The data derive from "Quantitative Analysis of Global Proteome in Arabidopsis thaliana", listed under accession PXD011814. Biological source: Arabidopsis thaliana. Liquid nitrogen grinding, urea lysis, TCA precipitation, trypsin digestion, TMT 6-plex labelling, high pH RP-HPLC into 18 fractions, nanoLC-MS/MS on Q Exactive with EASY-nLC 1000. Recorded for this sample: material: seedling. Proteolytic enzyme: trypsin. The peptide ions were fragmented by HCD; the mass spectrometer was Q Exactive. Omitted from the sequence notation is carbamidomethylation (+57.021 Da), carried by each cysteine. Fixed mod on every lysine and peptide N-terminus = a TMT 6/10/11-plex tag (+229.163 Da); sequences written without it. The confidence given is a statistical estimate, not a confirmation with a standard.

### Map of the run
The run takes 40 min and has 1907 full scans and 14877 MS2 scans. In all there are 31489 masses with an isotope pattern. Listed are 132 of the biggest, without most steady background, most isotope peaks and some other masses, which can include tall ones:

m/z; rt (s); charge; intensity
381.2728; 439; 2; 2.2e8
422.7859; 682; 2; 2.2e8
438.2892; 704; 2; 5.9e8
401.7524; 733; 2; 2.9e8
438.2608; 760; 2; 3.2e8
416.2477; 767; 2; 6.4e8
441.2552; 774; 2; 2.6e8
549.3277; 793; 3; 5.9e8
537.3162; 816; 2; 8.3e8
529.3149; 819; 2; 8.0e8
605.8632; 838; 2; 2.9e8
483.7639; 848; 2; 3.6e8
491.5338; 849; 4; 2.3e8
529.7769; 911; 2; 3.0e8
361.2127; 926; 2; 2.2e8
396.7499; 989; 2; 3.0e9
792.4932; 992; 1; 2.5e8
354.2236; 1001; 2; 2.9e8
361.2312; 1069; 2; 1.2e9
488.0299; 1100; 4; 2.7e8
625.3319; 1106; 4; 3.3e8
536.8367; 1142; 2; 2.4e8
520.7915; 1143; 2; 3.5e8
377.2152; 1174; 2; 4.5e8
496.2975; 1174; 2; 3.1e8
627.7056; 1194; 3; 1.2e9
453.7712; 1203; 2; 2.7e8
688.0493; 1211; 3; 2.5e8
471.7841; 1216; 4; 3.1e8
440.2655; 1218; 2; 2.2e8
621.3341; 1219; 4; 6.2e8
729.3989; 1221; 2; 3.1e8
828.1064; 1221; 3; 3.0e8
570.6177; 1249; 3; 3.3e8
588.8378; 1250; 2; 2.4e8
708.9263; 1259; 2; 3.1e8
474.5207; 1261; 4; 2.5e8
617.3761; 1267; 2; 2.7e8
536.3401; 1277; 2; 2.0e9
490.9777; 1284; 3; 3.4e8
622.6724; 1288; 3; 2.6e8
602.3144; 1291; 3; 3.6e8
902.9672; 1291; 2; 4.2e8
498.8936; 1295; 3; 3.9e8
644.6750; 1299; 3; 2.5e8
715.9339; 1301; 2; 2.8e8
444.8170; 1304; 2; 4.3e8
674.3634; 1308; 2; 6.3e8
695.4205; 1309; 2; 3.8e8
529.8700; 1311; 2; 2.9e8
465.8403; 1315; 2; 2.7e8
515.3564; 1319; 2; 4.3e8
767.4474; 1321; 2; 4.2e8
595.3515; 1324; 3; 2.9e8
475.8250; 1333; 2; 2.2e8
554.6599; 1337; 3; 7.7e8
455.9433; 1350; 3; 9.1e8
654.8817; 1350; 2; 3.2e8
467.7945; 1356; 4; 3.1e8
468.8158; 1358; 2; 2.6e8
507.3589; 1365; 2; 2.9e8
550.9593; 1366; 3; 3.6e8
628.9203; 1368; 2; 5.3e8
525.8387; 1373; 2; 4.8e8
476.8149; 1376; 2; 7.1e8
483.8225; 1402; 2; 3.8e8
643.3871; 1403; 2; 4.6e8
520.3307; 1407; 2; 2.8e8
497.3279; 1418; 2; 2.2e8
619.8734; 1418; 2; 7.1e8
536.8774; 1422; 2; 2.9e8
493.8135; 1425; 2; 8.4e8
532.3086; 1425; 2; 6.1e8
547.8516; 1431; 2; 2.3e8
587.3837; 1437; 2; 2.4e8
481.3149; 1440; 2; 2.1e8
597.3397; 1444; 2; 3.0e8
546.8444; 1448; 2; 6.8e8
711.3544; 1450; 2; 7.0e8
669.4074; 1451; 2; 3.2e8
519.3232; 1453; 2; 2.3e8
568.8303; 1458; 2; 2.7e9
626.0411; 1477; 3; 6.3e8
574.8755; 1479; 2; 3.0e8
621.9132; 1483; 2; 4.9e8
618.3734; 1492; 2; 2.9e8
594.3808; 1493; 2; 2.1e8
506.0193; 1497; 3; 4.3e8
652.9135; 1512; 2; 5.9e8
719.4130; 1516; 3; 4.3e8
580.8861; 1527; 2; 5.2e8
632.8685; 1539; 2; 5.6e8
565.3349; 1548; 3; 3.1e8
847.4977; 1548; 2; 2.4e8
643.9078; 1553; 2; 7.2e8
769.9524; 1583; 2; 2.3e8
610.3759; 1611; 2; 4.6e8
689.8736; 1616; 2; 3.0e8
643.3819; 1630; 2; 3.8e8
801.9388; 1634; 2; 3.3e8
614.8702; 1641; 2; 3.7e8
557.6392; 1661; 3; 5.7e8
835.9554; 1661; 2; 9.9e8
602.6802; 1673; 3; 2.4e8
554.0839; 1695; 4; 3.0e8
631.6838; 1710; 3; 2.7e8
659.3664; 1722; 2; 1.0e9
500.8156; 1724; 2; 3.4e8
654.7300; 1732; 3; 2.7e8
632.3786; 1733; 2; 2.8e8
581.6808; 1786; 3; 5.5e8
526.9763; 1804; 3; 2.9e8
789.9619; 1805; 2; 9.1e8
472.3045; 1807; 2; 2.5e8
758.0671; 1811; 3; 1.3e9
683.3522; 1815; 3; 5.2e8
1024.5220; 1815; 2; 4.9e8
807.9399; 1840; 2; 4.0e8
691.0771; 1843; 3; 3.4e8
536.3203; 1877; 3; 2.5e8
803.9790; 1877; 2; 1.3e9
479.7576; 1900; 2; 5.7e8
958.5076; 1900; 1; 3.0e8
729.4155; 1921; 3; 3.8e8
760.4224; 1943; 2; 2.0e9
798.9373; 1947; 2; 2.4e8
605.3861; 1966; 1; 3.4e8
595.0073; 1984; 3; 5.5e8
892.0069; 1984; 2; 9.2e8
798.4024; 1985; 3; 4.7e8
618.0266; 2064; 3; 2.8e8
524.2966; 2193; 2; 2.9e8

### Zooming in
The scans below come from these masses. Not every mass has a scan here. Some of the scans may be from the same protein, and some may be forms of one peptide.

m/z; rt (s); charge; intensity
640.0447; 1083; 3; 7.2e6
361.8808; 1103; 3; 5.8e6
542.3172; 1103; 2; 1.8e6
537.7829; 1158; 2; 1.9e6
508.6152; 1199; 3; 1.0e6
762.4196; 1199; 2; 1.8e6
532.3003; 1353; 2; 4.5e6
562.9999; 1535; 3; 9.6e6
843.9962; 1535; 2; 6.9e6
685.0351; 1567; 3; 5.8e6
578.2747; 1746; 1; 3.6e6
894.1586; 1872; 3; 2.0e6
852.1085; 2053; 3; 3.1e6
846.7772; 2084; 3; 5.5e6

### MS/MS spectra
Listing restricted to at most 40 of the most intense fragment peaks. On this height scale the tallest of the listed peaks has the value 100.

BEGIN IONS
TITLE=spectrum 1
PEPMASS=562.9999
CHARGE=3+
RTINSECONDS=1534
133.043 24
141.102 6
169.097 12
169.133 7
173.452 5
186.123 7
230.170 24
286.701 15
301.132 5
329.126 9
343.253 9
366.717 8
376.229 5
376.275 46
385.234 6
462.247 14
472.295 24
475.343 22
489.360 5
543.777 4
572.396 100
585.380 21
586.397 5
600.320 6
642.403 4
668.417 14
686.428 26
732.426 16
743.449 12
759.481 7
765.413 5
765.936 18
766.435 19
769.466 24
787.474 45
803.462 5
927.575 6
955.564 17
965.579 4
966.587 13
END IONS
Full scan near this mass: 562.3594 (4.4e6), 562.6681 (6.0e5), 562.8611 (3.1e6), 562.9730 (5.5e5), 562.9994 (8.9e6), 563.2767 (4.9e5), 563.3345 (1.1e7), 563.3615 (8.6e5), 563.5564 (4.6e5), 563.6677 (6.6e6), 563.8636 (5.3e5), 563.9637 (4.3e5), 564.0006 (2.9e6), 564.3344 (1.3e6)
Annotated peaks: {"376.275": "y1 +K", "475.343": "y2 +V", "572.396": "y3 +P", "286.701": "y3++", "732.426": "y4 +C", "366.717": "y4++", "803.462": "y5 +A", "343.253": "b1 +L", "472.295": "b2 +E", "585.380": "b3 +L", "686.428": "b4 +T", "787.474": "b5 +T", "955.564": "b7 +PA", "668.417": "b4-H2O", "769.466": "b5-H2O", "759.481": "a5", "927.575": "a7", "141.102": "internal PA-CO", "169.097": "internal PA", "329.126": "internal PAC", "133.043": "immonium C(cam)", "230.170": "whole tag"}
Suggested sequence: LELTTPACPVK (confident)
From: Fe-S cluster assembly factor HCF101, chloroplastic (HCF101, Q6STH5)

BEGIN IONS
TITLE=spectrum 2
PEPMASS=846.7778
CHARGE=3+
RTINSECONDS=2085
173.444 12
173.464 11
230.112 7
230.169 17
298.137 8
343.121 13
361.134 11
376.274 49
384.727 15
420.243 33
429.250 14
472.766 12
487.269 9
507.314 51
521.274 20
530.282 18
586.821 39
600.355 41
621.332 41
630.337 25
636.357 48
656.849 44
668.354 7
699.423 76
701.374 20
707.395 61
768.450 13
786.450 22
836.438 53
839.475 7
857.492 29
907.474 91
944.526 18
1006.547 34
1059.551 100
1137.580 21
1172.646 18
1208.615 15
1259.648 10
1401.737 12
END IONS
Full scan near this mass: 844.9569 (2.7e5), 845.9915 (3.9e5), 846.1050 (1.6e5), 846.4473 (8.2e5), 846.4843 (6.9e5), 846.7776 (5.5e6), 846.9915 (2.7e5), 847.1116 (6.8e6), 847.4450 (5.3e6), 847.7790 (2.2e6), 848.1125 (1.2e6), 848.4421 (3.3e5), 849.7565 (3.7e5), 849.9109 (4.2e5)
Annotated peaks: {"376.274": "y1 +K", "507.314": "y2 +M", "636.357": "y3 +E", "707.395": "y4 +A", "836.438": "y5 +E", "907.474": "y6 +A", "1006.547": "y7 +V", "1137.580": "y8 +M", "1208.615": "y9 +A", "487.269": "b3 +EGA", "600.355": "b4 +I", "699.423": "b5 +V", "786.450": "b6 +S", "857.492": "b7 +A", "944.526": "b8 +S", "1059.551": "b9 +D", "1172.646": "b10 +I", "1401.737": "b13 +SAA", "768.450": "b6-H2O", "839.475": "b7-H2O", "230.112": "internal SAA", "361.134": "internal SASD", "230.169": "whole tag"}
Suggested sequence: EGAIVSASDISAAMVAEAEMK (confident)
From: Magnesium protoporphyrin IX methyltransferase, chloroplastic (CHLM, Q9SW18)

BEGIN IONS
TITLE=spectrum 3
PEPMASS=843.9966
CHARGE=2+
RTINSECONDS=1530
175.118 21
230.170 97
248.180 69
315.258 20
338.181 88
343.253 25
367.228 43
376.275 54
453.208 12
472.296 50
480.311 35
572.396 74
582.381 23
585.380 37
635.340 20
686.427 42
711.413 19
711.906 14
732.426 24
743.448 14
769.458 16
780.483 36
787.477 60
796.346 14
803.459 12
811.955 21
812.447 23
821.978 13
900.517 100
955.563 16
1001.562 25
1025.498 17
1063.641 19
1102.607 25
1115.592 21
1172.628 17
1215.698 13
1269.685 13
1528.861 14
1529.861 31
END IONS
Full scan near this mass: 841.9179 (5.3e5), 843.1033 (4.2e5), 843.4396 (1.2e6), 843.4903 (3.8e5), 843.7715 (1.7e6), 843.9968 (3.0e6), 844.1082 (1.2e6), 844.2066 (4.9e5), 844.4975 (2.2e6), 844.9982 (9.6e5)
Same neutral mass as scan 1, in a different charge state and at about the same time. Recurring here: that scan's b3, b4, b5, b7, y1, y3, y4 and y5.
Annotated peaks: {"376.275": "y1 +K", "572.396": "y3 +PV", "732.426": "y4 +C", "803.459": "y5 +A", "900.517": "y6 +P", "1001.562": "y7 +T", "1102.607": "y8 +T", "1215.698": "y9 +L", "343.253": "b1 +L", "472.296": "b2 +E", "585.380": "b3 +L", "686.427": "b4 +T", "787.477": "b5 +T", "955.563": "b7 +PA", "1115.592": "b8 +C", "769.458": "b5-H2O", "315.258": "a1", "230.170": "whole tag"}
Suggested sequence: LELTTPACPVK (confident)
From: Fe-S cluster assembly factor HCF101, chloroplastic (HCF101, Q6STH5)

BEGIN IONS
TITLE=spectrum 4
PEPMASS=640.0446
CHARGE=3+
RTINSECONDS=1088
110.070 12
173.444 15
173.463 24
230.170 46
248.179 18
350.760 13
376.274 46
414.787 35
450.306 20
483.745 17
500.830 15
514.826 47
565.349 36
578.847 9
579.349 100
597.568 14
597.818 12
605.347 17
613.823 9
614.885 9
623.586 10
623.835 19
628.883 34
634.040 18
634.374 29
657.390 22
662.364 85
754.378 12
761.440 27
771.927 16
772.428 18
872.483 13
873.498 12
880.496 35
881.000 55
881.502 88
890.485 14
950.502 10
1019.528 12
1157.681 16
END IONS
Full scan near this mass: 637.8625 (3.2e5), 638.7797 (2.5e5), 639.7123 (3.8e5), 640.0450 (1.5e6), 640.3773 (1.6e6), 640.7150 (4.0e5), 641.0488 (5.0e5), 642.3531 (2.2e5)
Annotated peaks: {"376.274": "y1 +K", "605.347": "y4 +GGD", "662.364": "y5 +G", "761.440": "y6 +V", "890.485": "y7 +E", "1019.528": "y8 +E", "350.760": "b2++ +KL", "414.787": "b3++ +Q", "450.306": "b4++ +A", "514.826": "b5++ +E", "1157.681": "b6 +E", "579.349": "b6++", "628.883": "b7++ +V", "657.390": "b8++ +G", "771.927": "b11++ +GGD", "634.040": "parent-H2O+++", "634.374": "parent-NH3+++", "230.170": "whole tag", "772.428": "b11++ isotope"}
Suggested sequence: KLQAEEVGGGDK (confident)
From: Magnesium protoporphyrin IX methyltransferase, chloroplastic (CHLM, Q9SW18)

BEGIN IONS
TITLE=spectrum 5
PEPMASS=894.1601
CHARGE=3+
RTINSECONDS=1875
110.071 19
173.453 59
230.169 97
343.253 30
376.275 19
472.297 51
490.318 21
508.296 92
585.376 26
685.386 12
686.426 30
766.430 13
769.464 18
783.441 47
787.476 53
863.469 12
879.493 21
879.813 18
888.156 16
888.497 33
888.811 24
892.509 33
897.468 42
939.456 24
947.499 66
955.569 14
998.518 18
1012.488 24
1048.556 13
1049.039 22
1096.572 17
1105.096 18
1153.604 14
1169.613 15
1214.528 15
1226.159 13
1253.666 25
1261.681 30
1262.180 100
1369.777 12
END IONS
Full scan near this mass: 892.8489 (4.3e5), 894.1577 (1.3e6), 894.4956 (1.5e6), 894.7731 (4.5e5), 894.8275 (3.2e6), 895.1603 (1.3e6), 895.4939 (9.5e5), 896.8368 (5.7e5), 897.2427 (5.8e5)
Compared with scan 3, this peptide measures about 993.48 Da heavier. The peaks in common include scan 3's b1, b2, b3, b4, b5, b7 and y1.
Annotated peaks: {"376.275": "y1 +K", "490.318": "y2 +N", "766.430": "y4 +FE", "897.468": "y5 +M", "1012.488": "y6 +D", "1369.777": "y7 +K", "685.386": "y7++", "783.441": "y9++ +PV", "863.469": "y10++ +C", "947.499": "y12++ +PA", "1048.556": "y14++ +TT", "1105.096": "y15++ +L", "1169.613": "y16++ +E", "343.253": "b1 +L", "472.297": "b2 +E", "585.376": "b3 +L", "686.426": "b4 +T", "787.476": "b5 +T", "955.569": "b7 +PA", "892.509": "b12++", "1096.572": "y15-NH3++", "769.464": "b5-H2O", "888.156": "parent-H2O+++", "888.497": "parent-NH3+++", "230.169": "whole tag"}
Suggested sequence: LELTTPACPVKDMFENK (confident)
From: Fe-S cluster assembly factor HCF101, chloroplastic (HCF101, Q6STH5)

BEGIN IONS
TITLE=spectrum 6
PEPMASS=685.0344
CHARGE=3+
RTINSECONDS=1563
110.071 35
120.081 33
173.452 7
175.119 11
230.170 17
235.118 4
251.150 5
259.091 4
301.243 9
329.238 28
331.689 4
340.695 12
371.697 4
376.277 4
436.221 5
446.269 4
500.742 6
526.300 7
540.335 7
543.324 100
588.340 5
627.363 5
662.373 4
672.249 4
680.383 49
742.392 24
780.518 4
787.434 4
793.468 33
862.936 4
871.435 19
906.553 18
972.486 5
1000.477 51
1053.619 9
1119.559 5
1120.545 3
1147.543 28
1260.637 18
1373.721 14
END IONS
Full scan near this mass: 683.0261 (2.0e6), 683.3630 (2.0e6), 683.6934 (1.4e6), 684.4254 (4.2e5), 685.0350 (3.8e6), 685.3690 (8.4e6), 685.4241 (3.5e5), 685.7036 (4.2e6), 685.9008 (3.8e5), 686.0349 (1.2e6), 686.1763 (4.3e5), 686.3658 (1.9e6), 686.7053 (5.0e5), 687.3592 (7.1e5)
Annotated peaks: {"175.119": "y1 +R", "446.269": "y4 +ATV", "543.324": "y5 +P", "680.383": "y6 +H", "340.695": "y6++", "793.468": "y7 +L", "906.553": "y8 +L", "1053.619": "y9 +F", "862.936": "y15++", "329.238": "b1 +V", "540.335": "b3 +PN", "627.363": "b4 +S", "742.392": "b5 +D", "871.435": "b6 +E", "1000.477": "b7 +E", "1147.543": "b8 +F", "1260.637": "b9 +L", "1373.721": "b10 +L", "526.300": "y5-NH3", "662.373": "y6-H2O", "331.689": "y6-H2O++", "301.243": "a1", "972.486": "a7", "235.118": "internal HP", "251.150": "internal LH", "259.091": "internal EE", "672.249": "internal PNSDEE", "110.071": "immonium H", "120.081": "immonium F", "230.170": "whole tag"}
Suggested sequence: VPNSDEEFLLHPATVR (confident)
From: Fe-S cluster assembly factor HCF101, chloroplastic (HCF101, Q6STH5)

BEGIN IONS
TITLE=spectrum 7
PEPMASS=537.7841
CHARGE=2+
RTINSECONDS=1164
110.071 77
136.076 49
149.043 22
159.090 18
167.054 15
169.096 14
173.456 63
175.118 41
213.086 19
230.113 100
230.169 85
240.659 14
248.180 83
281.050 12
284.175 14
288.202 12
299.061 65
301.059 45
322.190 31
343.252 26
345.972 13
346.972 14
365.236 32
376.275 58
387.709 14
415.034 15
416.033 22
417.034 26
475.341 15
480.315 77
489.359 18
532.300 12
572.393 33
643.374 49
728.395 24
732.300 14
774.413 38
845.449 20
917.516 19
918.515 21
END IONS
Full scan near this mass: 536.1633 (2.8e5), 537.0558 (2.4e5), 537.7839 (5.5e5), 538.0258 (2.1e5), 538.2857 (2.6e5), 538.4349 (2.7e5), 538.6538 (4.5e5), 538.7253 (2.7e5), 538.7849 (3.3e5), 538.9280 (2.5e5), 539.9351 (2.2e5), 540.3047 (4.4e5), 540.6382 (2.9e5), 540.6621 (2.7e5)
Annotated peaks: no assignments
Suggested sequence: no confident match

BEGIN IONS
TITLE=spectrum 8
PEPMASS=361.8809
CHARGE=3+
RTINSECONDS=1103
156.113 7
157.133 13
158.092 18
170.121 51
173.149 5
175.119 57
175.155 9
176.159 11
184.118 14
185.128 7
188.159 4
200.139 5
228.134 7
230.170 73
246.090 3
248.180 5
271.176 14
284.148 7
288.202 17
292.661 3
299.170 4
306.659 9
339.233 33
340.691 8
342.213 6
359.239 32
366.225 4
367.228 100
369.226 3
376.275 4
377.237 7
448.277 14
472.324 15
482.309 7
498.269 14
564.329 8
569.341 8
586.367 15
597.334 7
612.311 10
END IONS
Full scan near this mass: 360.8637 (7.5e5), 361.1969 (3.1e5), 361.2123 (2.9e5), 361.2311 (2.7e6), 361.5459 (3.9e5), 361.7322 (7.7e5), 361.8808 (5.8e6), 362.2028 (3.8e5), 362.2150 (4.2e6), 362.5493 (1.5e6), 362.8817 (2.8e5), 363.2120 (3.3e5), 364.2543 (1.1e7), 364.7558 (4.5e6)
Annotated peaks: {"175.119": "y1 +R", "288.202": "y2 +L", "359.239": "y3 +A", "472.324": "y4 +L", "586.367": "y5 +N", "367.228": "b1 +H", "184.118": "b1++", "498.269": "b2 +M", "612.311": "b3 +N", "306.659": "b3++", "158.092": "y1-NH3", "271.176": "y2-NH3", "342.213": "y3-NH3", "569.341": "y5-NH3", "339.233": "a1", "157.133": "internal LA-CO", "185.128": "internal LA", "200.139": "internal NL-CO", "228.134": "internal NL", "246.090": "internal MN", "299.170": "internal NLA", "230.170": "whole tag"}
Suggested sequence: HMNLALR (confident)
From: Chaperonin-like RBCX protein 1, chloroplastic (RBCX1, Q94AU9)

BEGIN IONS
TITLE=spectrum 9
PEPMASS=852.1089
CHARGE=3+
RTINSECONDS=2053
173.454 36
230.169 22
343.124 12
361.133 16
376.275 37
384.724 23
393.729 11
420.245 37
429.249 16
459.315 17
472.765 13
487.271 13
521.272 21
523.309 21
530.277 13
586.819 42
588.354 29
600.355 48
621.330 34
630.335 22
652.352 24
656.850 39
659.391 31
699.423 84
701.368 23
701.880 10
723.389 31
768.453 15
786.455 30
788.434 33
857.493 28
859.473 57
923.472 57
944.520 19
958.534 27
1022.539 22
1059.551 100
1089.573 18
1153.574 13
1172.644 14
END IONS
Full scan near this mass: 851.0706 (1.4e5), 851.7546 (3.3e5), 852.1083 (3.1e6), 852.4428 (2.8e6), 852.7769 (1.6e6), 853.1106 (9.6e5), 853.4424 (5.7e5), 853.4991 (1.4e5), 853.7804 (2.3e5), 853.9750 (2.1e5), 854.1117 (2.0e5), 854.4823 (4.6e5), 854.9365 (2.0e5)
Relative to scan 2, the neutral mass is about 15.99 Da heavier. Shared peaks include scan 2's b4, b5, b6, b7, b8, b9, b10 and y1. Moved by the same mass: scan 2's y2 to 523.309, y3 to 652.352, y4 to 723.389, y6 to 923.472, y7 to 1022.539.
Annotated peaks: {"376.275": "y1 +K", "523.309": "y2 +M[Oxidation]", "652.352": "y3 +E", "723.389": "y4 +A", "923.472": "y6 +AE", "1022.539": "y7 +V", "1153.574": "y8 +M", "487.271": "b3 +EGA", "600.355": "b4 +I", "699.423": "b5 +V", "786.455": "b6 +S", "857.493": "b7 +A", "944.520": "b8 +S", "1059.551": "b9 +D", "1172.644": "b10 +I", "459.315": "y2-CH4SO", "588.354": "y3-CH4SO", "659.391": "y4-CH4SO", "788.434": "y5-CH4SO", "859.473": "y6-CH4SO", "958.534": "y7-CH4SO", "1089.573": "y8-CH4SO", "361.133": "internal SASD", "230.169": "whole tag"}
Suggested sequence: EGAIVSASDISAAMVAEAEM[Oxidation]K (confident)
From: Magnesium protoporphyrin IX methyltransferase, chloroplastic (CHLM, Q9SW18)

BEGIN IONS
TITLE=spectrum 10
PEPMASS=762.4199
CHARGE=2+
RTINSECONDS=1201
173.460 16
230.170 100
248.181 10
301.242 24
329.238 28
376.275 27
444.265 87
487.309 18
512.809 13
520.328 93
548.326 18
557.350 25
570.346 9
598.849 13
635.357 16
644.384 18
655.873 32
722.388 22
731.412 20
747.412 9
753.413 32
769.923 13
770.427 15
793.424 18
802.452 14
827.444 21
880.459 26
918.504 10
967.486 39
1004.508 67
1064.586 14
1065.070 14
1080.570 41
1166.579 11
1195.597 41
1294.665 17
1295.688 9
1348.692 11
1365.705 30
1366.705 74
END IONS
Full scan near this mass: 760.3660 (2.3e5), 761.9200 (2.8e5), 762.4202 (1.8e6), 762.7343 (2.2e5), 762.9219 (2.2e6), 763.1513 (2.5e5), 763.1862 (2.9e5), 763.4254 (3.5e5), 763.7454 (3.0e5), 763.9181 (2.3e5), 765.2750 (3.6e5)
Annotated peaks: {"376.275": "y1 +K", "520.328": "y3 +GS", "635.357": "y4 +D", "722.388": "y5 +S", "793.424": "y6 +A", "880.459": "y7 +S", "967.486": "y8 +S", "1080.570": "y9 +L", "1195.597": "y10 +D", "329.238": "b1 +V", "444.265": "b2 +D", "557.350": "b3 +L", "644.384": "b4 +S", "731.412": "b5 +S", "802.452": "b6 +A", "1004.508": "b8 +SD", "301.242": "a1", "753.413": "parent-H2O++", "230.170": "whole tag"}
Suggested sequence: VDLSSASDGSK (confident)
From: hypothetical protein (AT9943_LOCUS12701, A0A7G2EQ42)

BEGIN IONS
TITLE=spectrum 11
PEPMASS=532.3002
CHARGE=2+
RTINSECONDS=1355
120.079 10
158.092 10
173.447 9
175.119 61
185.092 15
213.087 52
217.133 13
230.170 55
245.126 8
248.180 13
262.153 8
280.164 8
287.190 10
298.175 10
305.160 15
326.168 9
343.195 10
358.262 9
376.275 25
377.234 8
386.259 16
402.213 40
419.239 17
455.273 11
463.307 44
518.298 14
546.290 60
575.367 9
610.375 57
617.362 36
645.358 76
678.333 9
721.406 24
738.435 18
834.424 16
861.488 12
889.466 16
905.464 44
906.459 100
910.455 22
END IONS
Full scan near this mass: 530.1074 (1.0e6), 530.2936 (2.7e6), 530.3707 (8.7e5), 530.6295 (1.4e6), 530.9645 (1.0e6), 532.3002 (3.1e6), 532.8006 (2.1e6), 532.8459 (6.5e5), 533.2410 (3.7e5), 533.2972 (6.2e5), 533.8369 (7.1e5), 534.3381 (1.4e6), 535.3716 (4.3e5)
Annotated peaks: {"175.119": "y1 +R", "419.239": "y3 +PF", "678.333": "y5 +CV", "287.190": "b1 +G", "386.259": "b2 +V", "546.290": "b3 +C", "645.358": "b4 +V", "889.466": "b6 +PF", "158.092": "y1-NH3", "305.160": "y2-NH3", "402.213": "y3-NH3", "358.262": "a2", "617.362": "a4", "861.488": "a6", "120.079": "immonium F", "230.170": "whole tag"}
Suggested sequence: GVCVPFR (confident)
From: Protein ACTIVITY OF BC1 COMPLEX KINASE 1, chloroplastic (ABC1K1, Q8RWG1)

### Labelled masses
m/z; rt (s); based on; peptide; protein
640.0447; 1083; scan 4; KLQAEEVGGGDK; CHLM
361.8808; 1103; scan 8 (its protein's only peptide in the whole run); HMNLALR; RBCX1 (rests on one peptide)
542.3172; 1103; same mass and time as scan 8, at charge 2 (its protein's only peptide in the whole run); HMNLALR; RBCX1 (rests on one peptide)
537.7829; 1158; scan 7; unassigned; -
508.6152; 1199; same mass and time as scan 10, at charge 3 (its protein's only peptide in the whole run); VDLSSASDGSK; hypothetical protein (A0A7G2EQ42) (rests on one peptide)
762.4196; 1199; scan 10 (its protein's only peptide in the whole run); VDLSSASDGSK; hypothetical protein (A0A7G2EQ42) (rests on one peptide)
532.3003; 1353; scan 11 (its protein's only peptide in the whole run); GVCVPFR; ABC1K1 (rests on one peptide)
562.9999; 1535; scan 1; LELTTPACPVK; HCF101
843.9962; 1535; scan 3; LELTTPACPVK; HCF101
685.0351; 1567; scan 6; VPNSDEEFLLHPATVR; HCF101
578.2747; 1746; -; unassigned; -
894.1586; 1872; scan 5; LELTTPACPVKDMFENK; HCF101
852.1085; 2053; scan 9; EGAIVSASDISAAMVAEAEM[Oxidation]K; CHLM
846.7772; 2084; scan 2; EGAIVSASDISAAMVAEAEMK; CHLM

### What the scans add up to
- Scans 1, 3, 5 and 6: 3 peptides of Fe-S cluster assembly factor HCF101, chloroplastic (HCF101, Q6STH5). These scans cover residues 121-137 and 443-458 of its 532 residues.
- Scans 2, 4 and 9: 2 peptides of Magnesium protoporphyrin IX methyltransferase, chloroplastic (CHLM, Q9SW18). These scans cover residues 79-90 and 165-185 of its 312 residues.